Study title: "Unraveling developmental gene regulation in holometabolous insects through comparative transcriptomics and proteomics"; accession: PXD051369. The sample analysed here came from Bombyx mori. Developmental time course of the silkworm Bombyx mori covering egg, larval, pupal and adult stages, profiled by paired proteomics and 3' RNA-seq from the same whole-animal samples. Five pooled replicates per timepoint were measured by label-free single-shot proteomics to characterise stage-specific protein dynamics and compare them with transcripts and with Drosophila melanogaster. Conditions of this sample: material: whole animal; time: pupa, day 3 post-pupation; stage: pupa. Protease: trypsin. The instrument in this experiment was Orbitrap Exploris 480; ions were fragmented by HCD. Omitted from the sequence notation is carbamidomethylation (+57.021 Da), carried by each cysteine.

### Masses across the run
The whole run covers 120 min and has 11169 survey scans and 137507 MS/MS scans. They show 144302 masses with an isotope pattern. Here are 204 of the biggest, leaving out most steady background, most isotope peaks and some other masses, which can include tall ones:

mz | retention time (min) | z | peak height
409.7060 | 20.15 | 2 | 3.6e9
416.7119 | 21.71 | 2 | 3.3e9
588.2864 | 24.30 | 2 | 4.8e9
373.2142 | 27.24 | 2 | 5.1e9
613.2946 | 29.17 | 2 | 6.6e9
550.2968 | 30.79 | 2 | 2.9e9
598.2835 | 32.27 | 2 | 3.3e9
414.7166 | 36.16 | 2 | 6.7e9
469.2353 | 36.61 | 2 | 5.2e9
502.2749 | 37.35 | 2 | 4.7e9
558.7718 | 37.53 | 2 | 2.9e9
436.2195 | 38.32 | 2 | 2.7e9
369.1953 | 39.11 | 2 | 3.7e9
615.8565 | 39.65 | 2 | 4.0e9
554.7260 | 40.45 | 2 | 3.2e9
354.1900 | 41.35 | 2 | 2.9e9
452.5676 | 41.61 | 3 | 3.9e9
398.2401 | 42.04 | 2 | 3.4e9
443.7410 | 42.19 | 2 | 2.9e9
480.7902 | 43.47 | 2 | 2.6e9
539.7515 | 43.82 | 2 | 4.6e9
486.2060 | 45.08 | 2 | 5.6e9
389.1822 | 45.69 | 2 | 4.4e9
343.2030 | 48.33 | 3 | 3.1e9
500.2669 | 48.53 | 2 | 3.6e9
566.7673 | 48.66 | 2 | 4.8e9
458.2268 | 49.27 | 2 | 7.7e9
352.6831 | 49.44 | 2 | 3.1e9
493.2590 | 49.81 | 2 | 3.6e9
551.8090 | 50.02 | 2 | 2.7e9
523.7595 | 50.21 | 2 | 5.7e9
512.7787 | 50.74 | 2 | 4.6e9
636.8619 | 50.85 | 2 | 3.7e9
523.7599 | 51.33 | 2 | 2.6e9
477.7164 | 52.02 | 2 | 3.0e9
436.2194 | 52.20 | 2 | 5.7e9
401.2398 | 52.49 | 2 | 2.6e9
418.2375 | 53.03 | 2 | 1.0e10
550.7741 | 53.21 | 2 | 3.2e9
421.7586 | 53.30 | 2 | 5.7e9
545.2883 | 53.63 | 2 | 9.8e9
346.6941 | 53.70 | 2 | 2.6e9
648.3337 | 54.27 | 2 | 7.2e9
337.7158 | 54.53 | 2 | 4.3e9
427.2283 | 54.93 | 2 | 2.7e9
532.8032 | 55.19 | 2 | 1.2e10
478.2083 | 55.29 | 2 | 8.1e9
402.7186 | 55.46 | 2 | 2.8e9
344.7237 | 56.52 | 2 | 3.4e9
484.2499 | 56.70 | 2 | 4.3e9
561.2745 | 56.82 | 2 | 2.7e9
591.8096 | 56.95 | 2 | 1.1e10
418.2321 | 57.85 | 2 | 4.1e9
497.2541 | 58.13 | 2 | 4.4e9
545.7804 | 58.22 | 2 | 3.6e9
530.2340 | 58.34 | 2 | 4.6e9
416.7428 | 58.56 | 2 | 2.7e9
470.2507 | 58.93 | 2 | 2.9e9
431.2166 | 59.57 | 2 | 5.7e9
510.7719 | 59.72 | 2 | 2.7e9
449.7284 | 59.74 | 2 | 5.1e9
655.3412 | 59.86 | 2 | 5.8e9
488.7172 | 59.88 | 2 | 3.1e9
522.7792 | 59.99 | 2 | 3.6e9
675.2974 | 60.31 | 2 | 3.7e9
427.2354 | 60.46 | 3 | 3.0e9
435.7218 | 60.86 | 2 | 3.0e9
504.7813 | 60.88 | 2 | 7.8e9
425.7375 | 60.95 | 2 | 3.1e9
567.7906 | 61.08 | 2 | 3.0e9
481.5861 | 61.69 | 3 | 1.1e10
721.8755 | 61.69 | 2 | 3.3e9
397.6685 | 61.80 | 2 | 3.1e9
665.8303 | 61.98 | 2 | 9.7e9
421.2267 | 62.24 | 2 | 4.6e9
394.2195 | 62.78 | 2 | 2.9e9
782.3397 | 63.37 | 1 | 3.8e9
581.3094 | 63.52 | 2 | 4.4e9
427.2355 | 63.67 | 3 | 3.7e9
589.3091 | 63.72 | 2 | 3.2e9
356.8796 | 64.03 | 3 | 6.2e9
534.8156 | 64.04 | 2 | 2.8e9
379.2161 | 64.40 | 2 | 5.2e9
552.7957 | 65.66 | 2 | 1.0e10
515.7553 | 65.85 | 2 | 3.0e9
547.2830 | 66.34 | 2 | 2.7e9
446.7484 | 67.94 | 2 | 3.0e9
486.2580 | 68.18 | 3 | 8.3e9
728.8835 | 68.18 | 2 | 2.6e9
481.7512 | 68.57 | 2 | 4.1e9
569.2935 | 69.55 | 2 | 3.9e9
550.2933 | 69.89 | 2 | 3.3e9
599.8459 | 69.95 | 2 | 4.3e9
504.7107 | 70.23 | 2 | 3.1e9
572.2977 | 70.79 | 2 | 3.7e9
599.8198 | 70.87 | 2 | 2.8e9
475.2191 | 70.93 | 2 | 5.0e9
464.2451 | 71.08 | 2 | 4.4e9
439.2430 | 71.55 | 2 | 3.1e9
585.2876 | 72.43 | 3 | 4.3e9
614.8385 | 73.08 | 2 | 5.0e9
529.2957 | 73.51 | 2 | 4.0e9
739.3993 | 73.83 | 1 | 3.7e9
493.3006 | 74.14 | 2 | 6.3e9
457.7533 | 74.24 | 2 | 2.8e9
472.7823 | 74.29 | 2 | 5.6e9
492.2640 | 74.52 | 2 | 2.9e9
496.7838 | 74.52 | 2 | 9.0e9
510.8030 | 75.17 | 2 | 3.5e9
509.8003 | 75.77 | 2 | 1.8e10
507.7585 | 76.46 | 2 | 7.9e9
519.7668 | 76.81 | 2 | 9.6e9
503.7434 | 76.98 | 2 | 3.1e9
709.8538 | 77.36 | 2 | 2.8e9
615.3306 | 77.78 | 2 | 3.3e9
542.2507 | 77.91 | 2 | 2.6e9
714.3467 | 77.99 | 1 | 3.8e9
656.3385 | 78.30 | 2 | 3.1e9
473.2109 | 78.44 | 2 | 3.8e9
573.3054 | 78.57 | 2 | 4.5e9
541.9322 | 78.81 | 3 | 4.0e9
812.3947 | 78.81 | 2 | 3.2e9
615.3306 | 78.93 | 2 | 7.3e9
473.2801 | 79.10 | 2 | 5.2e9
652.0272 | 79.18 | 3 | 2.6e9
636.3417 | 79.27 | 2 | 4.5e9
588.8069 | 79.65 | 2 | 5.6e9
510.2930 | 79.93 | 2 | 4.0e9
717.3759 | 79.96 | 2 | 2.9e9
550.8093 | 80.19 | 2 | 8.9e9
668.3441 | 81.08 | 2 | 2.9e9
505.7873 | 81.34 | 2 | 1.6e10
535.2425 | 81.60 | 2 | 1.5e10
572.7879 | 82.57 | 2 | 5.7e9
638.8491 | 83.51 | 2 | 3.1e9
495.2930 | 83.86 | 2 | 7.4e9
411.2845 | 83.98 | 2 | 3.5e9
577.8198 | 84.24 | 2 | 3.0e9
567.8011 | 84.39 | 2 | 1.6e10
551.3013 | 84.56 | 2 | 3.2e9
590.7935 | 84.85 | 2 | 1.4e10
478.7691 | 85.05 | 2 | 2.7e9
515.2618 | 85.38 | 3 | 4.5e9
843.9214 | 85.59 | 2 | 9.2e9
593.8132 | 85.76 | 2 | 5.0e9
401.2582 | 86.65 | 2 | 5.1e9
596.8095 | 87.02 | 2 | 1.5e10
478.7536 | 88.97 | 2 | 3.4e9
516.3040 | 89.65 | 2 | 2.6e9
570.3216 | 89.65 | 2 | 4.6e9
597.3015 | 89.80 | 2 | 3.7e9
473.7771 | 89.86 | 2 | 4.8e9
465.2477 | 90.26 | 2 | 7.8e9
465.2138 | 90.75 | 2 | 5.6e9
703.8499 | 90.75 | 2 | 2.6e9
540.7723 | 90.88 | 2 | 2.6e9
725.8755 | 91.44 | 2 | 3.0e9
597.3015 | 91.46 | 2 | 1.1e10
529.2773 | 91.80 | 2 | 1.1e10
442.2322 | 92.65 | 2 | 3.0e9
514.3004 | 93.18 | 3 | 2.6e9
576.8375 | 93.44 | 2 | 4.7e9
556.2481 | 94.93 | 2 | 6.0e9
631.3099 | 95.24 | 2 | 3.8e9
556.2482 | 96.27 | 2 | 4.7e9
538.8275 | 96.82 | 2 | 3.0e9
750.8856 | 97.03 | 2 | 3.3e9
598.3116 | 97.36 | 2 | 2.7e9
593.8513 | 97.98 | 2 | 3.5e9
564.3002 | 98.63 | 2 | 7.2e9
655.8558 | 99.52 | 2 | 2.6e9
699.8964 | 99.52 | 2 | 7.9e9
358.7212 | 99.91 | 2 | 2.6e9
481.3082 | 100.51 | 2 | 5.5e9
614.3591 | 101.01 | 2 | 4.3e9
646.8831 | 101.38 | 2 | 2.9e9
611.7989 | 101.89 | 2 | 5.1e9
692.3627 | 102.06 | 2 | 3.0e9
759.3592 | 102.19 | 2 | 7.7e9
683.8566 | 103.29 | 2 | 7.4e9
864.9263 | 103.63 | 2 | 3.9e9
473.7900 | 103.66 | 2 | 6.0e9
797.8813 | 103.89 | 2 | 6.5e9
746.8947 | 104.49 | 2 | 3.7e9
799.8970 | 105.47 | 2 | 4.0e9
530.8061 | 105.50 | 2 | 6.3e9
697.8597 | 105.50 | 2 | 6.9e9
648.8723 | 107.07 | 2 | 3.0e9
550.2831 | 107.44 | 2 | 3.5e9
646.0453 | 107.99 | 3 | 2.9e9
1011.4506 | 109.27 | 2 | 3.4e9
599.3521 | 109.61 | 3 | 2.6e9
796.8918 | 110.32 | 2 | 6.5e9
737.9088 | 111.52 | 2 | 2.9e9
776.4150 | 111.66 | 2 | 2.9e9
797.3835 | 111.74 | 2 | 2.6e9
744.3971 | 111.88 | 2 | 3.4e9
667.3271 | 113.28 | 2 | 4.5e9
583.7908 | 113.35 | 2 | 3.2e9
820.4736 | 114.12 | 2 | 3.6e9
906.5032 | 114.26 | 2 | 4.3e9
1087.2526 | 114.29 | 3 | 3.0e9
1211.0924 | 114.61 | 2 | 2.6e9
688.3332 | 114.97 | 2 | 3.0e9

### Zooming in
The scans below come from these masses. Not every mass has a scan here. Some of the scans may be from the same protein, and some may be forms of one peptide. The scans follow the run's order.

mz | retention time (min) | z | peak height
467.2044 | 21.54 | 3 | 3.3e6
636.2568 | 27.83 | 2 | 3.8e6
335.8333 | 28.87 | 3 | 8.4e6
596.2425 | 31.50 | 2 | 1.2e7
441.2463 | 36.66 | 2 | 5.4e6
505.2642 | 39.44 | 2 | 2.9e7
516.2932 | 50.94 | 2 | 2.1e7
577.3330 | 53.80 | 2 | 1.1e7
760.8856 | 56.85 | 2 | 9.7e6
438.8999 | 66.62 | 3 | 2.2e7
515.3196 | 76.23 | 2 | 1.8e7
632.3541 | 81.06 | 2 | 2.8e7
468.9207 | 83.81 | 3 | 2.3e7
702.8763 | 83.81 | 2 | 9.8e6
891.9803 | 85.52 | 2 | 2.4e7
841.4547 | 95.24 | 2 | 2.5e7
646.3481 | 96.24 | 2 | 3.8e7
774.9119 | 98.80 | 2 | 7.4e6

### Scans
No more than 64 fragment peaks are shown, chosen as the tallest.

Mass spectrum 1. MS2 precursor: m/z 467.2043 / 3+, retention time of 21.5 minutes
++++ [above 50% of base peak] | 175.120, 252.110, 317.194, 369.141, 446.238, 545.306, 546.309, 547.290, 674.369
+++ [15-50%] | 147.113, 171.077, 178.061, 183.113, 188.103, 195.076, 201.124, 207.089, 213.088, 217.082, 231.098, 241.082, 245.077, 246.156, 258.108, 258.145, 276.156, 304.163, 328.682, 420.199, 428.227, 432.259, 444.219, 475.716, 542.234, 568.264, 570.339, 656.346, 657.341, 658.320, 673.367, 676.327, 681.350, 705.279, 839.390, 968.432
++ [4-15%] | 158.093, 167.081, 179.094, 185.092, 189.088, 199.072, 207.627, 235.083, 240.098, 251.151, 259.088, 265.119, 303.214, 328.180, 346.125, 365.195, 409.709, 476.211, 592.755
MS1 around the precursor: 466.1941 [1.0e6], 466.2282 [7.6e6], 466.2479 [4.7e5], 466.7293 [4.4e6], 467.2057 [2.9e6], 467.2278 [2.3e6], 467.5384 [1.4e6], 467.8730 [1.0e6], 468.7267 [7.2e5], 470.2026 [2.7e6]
ID: NTTDEYEDERK
Match confidence: 99%
Source protein: Signal recognition particle subunit SRP72 (A0A8R2M5E1)
Assigned peaks:
147.113  y1
188.103  a2
199.072  b2-NH3
207.627  y3-H2O 2+
303.214  y2
346.125  int TDE
420.199  y6 2+
432.259  y3
475.716  y7-H2O 2+
476.211  y7-NH3 2+
542.234  y8 2+
547.290  y4
592.755  y9 2+
658.320  y5-H2O
676.327  y5
839.390  y6
968.432  y7

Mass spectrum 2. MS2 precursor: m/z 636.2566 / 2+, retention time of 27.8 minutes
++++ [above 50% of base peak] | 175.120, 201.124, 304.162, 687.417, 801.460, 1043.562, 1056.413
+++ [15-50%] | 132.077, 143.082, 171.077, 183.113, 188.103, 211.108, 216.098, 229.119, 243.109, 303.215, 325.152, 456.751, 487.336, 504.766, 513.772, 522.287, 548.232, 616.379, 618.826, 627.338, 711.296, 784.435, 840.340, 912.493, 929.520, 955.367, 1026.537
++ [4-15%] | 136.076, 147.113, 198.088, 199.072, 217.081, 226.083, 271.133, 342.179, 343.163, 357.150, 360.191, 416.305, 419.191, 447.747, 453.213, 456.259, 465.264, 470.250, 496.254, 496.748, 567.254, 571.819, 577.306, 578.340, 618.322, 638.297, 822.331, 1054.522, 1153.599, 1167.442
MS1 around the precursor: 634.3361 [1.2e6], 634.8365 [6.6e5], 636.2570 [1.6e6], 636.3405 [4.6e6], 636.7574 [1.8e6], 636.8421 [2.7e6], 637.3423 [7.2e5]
Against scan 1, this peptide measures about 128.09 Da lighter. Moved by the same mass: scan 1's y2 to 175.120 (y1 here), y3 to 304.162 (y2 here), y4 to 419.191 (y3 here), y5 to 548.232 (y4 here), y6 to 711.296 (y5 here).
ID: NTTDEYEDER
Match confidence: 99%
Source protein: Signal recognition particle subunit SRP72 (A0A8R2M5E1)
Assigned peaks:
136.076  imm Y
175.120  y1
188.103  a2
198.088  b2-H2O
199.072  b2-NH3
216.098  b2
304.162  y2
419.191  y3
548.232  y4
711.296  y5
822.331  y6-H2O
840.340  y6
955.367  y7
1056.413  y8
Probable co-eluting peptide: EVNQNAEALKR [z=2] - b2 229.119, y2 303.215, b3 343.163, y4 487.336, y5 616.379, y6 687.417, y7 801.460, y8 929.520, y9 1043.562

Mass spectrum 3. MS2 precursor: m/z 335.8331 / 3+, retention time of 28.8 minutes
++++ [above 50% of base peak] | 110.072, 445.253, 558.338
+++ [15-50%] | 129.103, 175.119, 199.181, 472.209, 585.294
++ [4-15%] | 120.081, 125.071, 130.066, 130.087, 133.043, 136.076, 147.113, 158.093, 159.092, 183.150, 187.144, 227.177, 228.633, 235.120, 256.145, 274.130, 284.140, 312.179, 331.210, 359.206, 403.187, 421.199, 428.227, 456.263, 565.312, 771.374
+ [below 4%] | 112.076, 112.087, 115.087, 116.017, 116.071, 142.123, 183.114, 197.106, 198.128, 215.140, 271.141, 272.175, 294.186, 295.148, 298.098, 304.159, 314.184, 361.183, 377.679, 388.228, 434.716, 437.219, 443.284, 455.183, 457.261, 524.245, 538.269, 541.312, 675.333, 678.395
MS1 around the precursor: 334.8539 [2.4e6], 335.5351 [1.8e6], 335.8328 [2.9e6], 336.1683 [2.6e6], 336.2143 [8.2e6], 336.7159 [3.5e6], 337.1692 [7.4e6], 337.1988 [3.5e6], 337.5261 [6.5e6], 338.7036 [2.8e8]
ID: HPWICHR
Match confidence: 99%
Source protein: calcium/calmodulin-dependent protein kinase (CaMKII, D6RVR8)
Assigned peaks:
110.072  imm H
112.087  imm R-NH3
133.043  imm C(cam)
158.093  y1-NH3
159.092  imm W
175.119  y1
235.120  b2
312.179  y2
377.679  y5-NH3 2+
403.187  b3-H2O
421.199  b3
434.716  y6 2+
455.183  y3-NH3
472.209  y3
585.294  y4
771.374  y5

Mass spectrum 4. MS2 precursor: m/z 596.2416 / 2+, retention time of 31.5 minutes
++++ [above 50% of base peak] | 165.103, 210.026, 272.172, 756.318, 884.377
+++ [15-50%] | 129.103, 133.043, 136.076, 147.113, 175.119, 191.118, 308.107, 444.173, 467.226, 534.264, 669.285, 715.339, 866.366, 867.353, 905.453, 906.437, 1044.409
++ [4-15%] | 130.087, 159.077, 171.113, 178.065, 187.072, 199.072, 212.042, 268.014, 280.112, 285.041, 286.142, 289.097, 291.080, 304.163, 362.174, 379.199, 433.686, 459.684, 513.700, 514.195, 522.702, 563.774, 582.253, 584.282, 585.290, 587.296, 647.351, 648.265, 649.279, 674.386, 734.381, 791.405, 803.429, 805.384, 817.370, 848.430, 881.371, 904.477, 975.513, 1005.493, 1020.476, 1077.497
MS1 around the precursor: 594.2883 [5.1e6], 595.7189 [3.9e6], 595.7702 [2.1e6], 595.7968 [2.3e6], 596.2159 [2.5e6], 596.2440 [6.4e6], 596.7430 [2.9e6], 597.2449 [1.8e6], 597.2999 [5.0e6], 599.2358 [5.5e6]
ID: FCQSSDYER
Match confidence: 99%
Source protein: Signal recognition particle subunit SRP72 (A0A8R2M5E1)
Assigned peaks:
133.043  imm C(cam)
136.076  imm Y
175.119  y1
280.112  a2
304.163  y2
308.107  b2
433.686  y7-H2O 2+
467.226  y3
513.700  y8-H2O 2+
514.195  y8-NH3 2+
582.253  y4
669.285  y5
756.318  y6
866.366  y7-H2O
867.353  y7-NH3
884.377  y7
1044.409  y8

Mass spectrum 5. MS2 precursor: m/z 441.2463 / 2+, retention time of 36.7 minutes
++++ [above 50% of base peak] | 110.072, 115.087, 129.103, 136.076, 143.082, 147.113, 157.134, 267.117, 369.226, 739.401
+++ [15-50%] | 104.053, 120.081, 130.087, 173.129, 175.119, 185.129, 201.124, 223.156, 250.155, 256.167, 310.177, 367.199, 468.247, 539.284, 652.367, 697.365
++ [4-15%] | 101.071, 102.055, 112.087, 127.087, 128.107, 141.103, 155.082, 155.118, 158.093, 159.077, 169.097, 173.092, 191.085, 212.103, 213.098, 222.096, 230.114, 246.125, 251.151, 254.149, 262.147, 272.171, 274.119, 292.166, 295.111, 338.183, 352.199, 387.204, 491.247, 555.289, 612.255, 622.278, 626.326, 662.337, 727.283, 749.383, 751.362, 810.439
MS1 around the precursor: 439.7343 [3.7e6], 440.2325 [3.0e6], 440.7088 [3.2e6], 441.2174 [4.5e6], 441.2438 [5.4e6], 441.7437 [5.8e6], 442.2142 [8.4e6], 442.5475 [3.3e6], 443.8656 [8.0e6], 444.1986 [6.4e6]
ID: ALAAADPPR
Match confidence: 99%
Source protein: Signal recognition particle subunit SRP72 (A0A8R2M5E1)
Assigned peaks:
112.087  imm R-NH3
157.134  a2
158.093  y1-NH3
175.119  y1
185.129  b2
256.167  b3
272.171  y2
352.199  y3-NH3
369.226  y3
555.289  y5
626.326  y6
697.365  y7

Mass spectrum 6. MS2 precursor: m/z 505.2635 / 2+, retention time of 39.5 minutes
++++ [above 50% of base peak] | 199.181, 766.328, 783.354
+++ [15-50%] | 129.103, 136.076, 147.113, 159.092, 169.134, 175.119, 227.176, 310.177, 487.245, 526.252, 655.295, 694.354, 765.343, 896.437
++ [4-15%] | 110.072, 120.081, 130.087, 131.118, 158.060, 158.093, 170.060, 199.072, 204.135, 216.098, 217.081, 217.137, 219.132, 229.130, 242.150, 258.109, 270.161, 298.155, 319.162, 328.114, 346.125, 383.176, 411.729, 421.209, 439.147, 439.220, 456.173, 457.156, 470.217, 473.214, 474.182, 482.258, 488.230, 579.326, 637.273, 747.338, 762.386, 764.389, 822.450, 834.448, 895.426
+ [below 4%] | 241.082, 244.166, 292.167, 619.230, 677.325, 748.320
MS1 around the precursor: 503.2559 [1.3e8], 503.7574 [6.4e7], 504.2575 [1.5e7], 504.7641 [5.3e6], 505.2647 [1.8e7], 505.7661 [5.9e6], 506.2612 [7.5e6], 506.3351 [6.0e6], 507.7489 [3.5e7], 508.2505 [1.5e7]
ID: LLQESEYK
Match confidence: 99%
Source protein: Signal recognition particle subunit SRP72 (A0A8R2M5E1)
Assigned peaks:
129.103  y1-H2O
130.087  y1-NH3
136.076  imm Y
147.113  y1
199.072  int ES-H2O
199.181  a2
217.081  int ES
227.176  b2
242.150  int LQ
258.109  int QE
292.167  y2-H2O
310.177  y2
328.114  int ESE-H2O
346.125  int ESE
383.176  y6-H2O 2+
421.209  y3-H2O
439.220  y3
474.182  int QESE
526.252  y4
655.295  y5
765.343  y6-H2O
766.328  y6-NH3
783.354  y6
896.437  y7

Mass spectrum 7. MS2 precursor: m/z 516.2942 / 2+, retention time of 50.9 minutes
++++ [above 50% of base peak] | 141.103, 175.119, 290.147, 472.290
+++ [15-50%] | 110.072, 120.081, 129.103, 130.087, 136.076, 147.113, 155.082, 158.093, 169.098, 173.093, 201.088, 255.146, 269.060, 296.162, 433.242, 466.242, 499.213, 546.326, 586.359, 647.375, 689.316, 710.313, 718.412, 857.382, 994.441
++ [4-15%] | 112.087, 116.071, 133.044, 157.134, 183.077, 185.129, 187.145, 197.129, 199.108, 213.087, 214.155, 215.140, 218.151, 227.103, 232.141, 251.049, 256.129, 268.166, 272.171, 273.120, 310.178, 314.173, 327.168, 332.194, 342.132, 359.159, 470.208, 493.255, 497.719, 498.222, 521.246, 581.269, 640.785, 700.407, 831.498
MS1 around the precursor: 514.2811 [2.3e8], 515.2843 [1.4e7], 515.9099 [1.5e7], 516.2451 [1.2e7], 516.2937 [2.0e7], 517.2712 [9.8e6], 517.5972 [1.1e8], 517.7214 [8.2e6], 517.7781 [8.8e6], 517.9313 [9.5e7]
ID: EALATLTNAK
Match confidence: 90%
Source protein: Signal recognition particle subunit SRP72 (A0A8R2M5E1)
Assigned peaks:
129.103  y1-H2O
130.087  y1-NH3
147.113  y1
173.093  a2
183.077  b2-H2O
201.088  b2
218.151  y2
296.162  b3-H2O
314.173  b3
332.194  y3
433.242  y4
546.326  y5
647.375  y6
700.407  y7-H2O
718.412  y7
831.498  y8
Probable co-eluting peptide: APPGTQHFEDFSGR [z=3] - b2 169.098, y1 175.119, y2 232.141, y4 466.242, y5 581.269, y6 710.313, y7 857.382, y8 994.441

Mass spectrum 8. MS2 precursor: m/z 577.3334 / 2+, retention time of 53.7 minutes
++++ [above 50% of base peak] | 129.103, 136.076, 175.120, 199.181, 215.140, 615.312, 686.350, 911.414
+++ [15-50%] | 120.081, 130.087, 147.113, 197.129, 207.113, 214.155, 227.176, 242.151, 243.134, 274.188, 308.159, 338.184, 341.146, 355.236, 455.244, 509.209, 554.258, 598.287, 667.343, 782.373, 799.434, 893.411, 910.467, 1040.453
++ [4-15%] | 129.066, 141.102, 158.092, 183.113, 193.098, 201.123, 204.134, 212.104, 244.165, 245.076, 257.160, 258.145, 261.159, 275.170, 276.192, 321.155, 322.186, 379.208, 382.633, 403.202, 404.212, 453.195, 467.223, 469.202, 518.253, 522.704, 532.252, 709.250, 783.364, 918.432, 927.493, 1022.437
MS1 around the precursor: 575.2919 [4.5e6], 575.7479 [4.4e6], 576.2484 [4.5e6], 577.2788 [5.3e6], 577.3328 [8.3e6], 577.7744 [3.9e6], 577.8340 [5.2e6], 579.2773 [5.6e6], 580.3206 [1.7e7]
ID: ILQIAPNEQK
Match confidence: 99%
Source protein: Signal recognition particle subunit SRP72 (A0A8R2M5E1)
Assigned peaks:
129.103  y1-H2O
130.087  y1-NH3
147.113  y1
199.181  a2
227.176  b2
257.160  y2-H2O
258.145  y2-NH3
275.170  y2
308.159  y5 2+
341.146  int PNE
355.236  b3
404.212  y3
455.244  y8-H2O 2+
469.202  int PNEQ
598.287  y5-NH3
615.312  y5
686.350  y6
799.434  y7
910.467  y8-NH3
927.493  y8

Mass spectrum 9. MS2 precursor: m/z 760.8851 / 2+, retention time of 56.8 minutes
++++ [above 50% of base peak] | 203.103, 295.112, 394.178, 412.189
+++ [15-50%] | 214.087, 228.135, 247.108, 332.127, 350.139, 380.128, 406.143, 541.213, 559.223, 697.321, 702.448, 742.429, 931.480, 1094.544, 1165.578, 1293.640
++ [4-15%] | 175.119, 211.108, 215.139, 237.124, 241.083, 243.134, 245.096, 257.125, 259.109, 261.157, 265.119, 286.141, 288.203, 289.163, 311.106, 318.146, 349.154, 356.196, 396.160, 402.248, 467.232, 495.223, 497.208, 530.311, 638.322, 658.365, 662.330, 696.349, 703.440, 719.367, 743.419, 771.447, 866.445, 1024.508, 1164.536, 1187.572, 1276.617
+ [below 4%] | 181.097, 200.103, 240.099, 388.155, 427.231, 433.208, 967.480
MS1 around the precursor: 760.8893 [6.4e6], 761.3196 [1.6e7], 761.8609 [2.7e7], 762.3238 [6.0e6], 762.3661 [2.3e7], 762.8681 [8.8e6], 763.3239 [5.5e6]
ID: VQQAYCLQQINR
Match confidence: 99%
Source protein: Signal recognition particle subunit SRP72 (A0A8R2M5E1)
Assigned peaks:
175.119  y1
211.108  b2-NH3
228.135  b2
289.163  y2
356.196  b3
402.248  y3
427.231  b4
530.311  y4
658.365  y5
771.447  y6
931.480  y7
1094.544  y8
1165.578  y9
1276.617  y10-NH3
1293.640  y10

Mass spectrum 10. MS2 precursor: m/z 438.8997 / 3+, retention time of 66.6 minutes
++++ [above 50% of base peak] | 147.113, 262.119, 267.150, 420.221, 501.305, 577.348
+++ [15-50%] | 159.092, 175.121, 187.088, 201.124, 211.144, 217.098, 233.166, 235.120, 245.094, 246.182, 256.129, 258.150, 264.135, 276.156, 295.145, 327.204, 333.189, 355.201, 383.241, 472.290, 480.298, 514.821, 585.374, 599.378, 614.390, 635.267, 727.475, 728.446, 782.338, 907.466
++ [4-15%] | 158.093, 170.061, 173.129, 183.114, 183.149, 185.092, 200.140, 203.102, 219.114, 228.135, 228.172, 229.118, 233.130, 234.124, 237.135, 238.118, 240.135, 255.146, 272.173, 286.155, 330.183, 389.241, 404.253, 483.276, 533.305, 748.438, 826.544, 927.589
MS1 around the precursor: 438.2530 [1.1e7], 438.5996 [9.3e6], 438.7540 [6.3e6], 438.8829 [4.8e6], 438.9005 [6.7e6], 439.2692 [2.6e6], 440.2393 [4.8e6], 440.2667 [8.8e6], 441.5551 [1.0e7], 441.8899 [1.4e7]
ID: FFIDNTPPHVK
Match confidence: 99%
Source protein: calcium/calmodulin-dependent protein kinase (CaMKII, D6RVR8)
Assigned peaks:
147.113  y1
228.172  y2-H2O
246.182  y2
267.150  a2
295.145  b2
383.241  y3
480.298  y4
577.348  y5
907.466  y8

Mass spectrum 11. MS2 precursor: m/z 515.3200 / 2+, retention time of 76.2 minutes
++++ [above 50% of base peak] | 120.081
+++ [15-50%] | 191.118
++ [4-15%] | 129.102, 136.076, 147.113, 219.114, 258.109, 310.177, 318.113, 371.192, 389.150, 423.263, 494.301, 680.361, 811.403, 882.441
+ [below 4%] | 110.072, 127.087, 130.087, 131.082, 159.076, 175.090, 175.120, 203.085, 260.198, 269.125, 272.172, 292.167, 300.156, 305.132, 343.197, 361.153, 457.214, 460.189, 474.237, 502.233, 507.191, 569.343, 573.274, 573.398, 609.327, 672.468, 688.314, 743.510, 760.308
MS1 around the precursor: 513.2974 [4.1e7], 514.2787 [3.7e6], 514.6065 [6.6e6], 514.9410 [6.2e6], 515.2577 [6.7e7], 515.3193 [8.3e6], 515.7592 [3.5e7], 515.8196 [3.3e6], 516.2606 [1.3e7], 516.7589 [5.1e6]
ID: ASQAVSLLLK
Match confidence: 90%
Source protein: Signal recognition particle subunit SRP72 (A0A8R2M5E1)
Assigned peaks:
129.102  y1-H2O
130.087  y1-NH3
131.082  a2
147.113  y1
159.076  b2
260.198  y2
269.125  b3-H2O
573.398  y5
672.468  y6
743.510  y7
Probable co-eluting peptide: FAMADALYK [z=2] - b2 219.114, y2 310.177, y3 423.263, y4 494.301, y5 609.327, y6 680.361, y7 811.403, y8 882.441

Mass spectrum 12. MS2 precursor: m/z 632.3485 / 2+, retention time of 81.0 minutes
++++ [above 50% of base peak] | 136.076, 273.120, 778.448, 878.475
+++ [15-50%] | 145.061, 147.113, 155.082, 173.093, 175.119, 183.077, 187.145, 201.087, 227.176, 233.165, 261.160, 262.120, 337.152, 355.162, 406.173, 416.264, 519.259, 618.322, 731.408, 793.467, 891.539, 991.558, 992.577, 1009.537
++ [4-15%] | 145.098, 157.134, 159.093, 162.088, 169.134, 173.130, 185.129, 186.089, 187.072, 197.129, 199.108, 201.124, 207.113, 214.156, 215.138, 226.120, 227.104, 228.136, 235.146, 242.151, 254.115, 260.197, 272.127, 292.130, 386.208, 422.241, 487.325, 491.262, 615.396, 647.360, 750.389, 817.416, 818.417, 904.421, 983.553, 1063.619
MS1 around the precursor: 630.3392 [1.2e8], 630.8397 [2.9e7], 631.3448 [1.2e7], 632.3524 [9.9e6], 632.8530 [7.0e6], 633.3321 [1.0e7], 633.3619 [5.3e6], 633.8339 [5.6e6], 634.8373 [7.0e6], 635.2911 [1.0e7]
ID: EAATIYQNILK
Match confidence: 90%
Source protein: Signal recognition particle subunit SRP72 (A0A8R2M5E1)
Assigned peaks:
136.076  imm Y
147.113  y1
173.093  a2
183.077  b2-H2O
201.087  b2
254.115  b3-H2O
260.197  y2
272.127  b3
355.162  b4-H2O
406.173  int YQN
487.325  y4
519.259  int IYQN
778.448  y6
891.539  y7
992.577  y8
1063.619  y9
Probable co-eluting peptide: SGQIFLSDLQR [z=2] - b2 145.061, y1 175.119, b3 273.120, b4 386.208, y3 416.264, y5 618.322, y6 731.408, y7 878.475, y8 991.558

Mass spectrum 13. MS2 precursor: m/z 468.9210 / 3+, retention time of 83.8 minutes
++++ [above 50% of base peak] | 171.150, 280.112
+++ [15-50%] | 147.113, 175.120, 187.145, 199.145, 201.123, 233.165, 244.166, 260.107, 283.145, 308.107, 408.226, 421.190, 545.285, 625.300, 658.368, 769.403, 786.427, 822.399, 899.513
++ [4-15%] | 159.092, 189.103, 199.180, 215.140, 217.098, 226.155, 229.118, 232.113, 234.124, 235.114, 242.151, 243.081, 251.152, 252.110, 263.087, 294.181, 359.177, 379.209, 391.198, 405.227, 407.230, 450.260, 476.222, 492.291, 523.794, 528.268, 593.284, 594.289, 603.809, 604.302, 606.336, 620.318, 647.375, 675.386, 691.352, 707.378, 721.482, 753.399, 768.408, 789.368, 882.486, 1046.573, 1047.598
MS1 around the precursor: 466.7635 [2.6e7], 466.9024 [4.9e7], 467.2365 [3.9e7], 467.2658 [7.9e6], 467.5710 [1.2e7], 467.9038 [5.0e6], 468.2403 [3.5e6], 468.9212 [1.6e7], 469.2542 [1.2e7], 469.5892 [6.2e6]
ID: VVCFLQLHNFK
Match confidence: 99%
Source protein: Signal recognition particle subunit SRP72 (A0A8R2M5E1)
Assigned peaks:
147.113  y1
171.150  a2
199.145  b2
294.181  y2
359.177  b3
379.209  int QLH
391.198  y3-NH3
408.226  y3
421.190  int CFL
450.260  y7 2+
492.291  int LQLH
523.794  y8 2+
545.285  y4
603.809  y9 2+
658.368  y5
769.403  y6-NH3
786.427  y6
882.486  y7-NH3
899.513  y7
1046.573  y8

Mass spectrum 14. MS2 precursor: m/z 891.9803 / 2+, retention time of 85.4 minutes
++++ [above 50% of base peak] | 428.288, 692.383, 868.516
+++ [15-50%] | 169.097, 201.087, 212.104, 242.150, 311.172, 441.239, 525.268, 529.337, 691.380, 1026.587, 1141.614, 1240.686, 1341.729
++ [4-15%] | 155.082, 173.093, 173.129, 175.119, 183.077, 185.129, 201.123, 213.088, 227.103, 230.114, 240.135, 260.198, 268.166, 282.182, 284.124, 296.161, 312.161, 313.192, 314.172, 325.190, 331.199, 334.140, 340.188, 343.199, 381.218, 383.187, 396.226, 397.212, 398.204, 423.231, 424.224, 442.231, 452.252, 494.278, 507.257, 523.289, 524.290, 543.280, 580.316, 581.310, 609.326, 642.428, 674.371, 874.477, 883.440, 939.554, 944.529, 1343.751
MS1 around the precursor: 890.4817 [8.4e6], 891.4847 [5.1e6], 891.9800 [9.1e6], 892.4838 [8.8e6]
ID: EALQTVDSAPELTPALK
Match confidence: 99%
Source protein: Signal recognition particle subunit SRP72 (A0A8R2M5E1)
Assigned peaks:
169.097  int AP
173.093  a2
173.129  int TV-CO
183.077  b2-H2O
185.129  int AL
201.087  b2
201.123  int TV
212.104  int QT-H2O
227.103  int PE
230.114  int QT
242.150  int LQ
260.198  y2
282.182  int PAL
296.161  b3-H2O
314.172  b3
325.190  int LQT-H2O
340.188  int PEL
343.199  int LQT
424.224  b4-H2O
428.288  y4
441.239  int PELT
442.231  b4
525.268  b5-H2O
529.337  y5
543.280  b5
609.326  int PELTPA
868.516  y8
939.554  y9
1026.587  y10
1141.614  y11
1240.686  y12
1341.729  y13

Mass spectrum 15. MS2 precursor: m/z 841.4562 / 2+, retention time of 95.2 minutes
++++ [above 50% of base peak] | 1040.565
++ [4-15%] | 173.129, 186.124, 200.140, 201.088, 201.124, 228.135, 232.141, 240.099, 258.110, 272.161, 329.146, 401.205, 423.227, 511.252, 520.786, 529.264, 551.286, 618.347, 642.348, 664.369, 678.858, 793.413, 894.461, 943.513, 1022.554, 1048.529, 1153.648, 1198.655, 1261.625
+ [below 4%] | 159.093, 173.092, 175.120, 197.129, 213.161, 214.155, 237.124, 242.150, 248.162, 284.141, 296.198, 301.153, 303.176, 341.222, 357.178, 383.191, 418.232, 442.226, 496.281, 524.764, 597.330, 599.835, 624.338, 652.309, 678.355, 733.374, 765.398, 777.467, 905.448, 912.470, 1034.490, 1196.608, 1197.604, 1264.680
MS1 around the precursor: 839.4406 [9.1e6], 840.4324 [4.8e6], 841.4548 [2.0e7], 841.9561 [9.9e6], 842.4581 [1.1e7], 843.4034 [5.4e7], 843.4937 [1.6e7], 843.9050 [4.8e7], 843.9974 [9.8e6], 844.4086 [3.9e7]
ID: SLAEQLPPLDQLETK
Match confidence: 99%
Source protein: Signal recognition particle subunit SRP72 (A0A8R2M5E1)
Assigned peaks:
173.092  int AE-CO
173.129  a2
201.088  int AE
201.124  b2
214.155  int QL-CO
240.099  int EQ-H2O
242.150  int QL
248.162  y2
258.110  int EQ
272.161  b3
329.146  int AEQ
357.178  int LDQ
383.191  b4-H2O
401.205  b4
423.227  int PPLD
511.252  b5-H2O
520.786  y9 2+
529.264  b5
551.286  int PPLDQ
618.347  y5
624.338  b6-H2O
642.348  b6
664.369  int PPLDQL
733.374  y6
943.513  y8
1022.554  y9-H2O
1040.565  y9
1153.648  y10
1264.680  y11-NH3

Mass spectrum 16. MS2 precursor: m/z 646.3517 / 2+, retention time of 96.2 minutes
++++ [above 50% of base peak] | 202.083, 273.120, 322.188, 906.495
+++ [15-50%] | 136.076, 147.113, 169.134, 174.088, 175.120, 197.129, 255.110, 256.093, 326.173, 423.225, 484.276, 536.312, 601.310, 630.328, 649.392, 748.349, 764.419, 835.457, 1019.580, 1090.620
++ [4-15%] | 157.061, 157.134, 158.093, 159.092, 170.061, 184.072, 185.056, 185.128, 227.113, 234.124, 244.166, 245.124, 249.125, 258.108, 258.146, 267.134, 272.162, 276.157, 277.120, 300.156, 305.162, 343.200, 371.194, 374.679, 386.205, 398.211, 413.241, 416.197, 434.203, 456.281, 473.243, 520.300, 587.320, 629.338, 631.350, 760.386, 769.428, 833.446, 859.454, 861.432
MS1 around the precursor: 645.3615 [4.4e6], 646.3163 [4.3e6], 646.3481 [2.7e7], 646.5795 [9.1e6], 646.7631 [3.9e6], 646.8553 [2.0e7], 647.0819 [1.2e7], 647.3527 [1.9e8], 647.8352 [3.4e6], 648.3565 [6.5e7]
ID: NSALAADLLFEK
Match confidence: 99%
Source protein: Signal recognition particle subunit SRP72 (A0A8R2M5E1)
Assigned peaks:
147.113  y1
157.134  int AL-CO
174.088  a2
184.072  b2-H2O
185.056  b2-NH3
185.128  int AL
202.083  b2
245.124  a3
249.125  int FE-CO
255.110  b3-H2O
256.093  b3-NH3
258.108  int AAD
258.146  y2-H2O
272.162  int SAL
273.120  b3
276.157  y2
277.120  int FE
300.156  int ADL
343.200  int SALA
371.194  int LAAD
386.205  b4
413.241  int ADLL
423.225  y3
536.312  y4
649.392  y5
764.419  y6
835.457  y7
906.495  y8
1019.580  y9
1090.620  y10

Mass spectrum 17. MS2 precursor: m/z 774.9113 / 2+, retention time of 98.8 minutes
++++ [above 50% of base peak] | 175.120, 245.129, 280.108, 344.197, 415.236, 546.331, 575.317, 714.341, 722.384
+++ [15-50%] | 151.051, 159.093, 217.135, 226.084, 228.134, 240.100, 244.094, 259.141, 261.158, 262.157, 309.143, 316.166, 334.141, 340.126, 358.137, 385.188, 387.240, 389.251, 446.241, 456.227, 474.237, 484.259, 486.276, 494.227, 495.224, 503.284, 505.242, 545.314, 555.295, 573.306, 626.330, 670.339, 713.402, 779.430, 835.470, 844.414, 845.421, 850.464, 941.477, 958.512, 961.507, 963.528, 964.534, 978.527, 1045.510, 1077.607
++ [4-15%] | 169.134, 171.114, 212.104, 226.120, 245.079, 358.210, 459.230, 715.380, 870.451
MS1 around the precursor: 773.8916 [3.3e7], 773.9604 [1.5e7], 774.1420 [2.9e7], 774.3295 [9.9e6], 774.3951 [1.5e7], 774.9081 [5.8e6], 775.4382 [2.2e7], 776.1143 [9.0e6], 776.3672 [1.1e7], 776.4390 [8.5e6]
ID: ENNLVQAYLELNK via the M+1 peak
Match confidence: 99%
Source protein: Signal recognition particle subunit SRP72 (A0A8R2M5E1)
Assigned peaks:
226.084  b2-H2O
244.094  b2
261.158  y2
340.126  b3-H2O
358.137  b3
503.284  y4
779.430  y6
850.464  y7
961.507  y8-NH3
978.527  y8
1077.607  y9

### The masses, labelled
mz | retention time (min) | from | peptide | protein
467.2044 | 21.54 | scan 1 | NTTDEYEDERK | Signal recognition particle subunit SRP72 (A0A8R2M5E1)
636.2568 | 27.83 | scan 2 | NTTDEYEDER | Signal recognition particle subunit SRP72 (A0A8R2M5E1)
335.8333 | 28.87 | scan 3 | HPWICHR | CaMKII
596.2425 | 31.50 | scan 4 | FCQSSDYER | Signal recognition particle subunit SRP72 (A0A8R2M5E1)
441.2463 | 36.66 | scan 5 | ALAAADPPR | Signal recognition particle subunit SRP72 (A0A8R2M5E1)
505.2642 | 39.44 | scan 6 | LLQESEYK | Signal recognition particle subunit SRP72 (A0A8R2M5E1)
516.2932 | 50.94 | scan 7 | EALATLTNAK | Signal recognition particle subunit SRP72 (A0A8R2M5E1)
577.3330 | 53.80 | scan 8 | ILQIAPNEQK | Signal recognition particle subunit SRP72 (A0A8R2M5E1)
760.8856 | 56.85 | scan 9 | VQQAYCLQQINR | Signal recognition particle subunit SRP72 (A0A8R2M5E1)
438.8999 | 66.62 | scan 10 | FFIDNTPPHVK | CaMKII
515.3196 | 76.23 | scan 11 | ASQAVSLLLK | Signal recognition particle subunit SRP72 (A0A8R2M5E1)
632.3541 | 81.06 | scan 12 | EAATIYQNILK | Signal recognition particle subunit SRP72 (A0A8R2M5E1)
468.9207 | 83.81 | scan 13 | VVCFLQLHNFK | Signal recognition particle subunit SRP72 (A0A8R2M5E1)
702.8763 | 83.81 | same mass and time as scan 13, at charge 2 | VVCFLQLHNFK | Signal recognition particle subunit SRP72 (A0A8R2M5E1)
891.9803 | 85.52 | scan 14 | EALQTVDSAPELTPALK | Signal recognition particle subunit SRP72 (A0A8R2M5E1)
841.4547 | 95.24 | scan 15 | SLAEQLPPLDQLETK | Signal recognition particle subunit SRP72 (A0A8R2M5E1)
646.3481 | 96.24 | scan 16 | NSALAADLLFEK | Signal recognition particle subunit SRP72 (A0A8R2M5E1)
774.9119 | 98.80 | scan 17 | ENNLVQAYLELNK via the M+1 peak | Signal recognition particle subunit SRP72 (A0A8R2M5E1)

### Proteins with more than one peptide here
- Scans 1, 2, 4, 5, 6, 7, 8, 9, 11, 12, 13, 14, 15, 16 and 17: 15 peptides of Signal recognition particle subunit SRP72 (A0A8R2M5E1). These scans cover residues 6-27, 35-44, 50-82, 94-110, 136-146, 226-237, 240-250, 350-359, 384-391, 478-486 and 489-503 of its 647 residues.
- Scans 3 and 10: 2 peptides of calcium/calmodulin-dependent protein kinase (CaMKII, D6RVR8). These scans cover residues 272-278 and 439-449 of its 510 residues.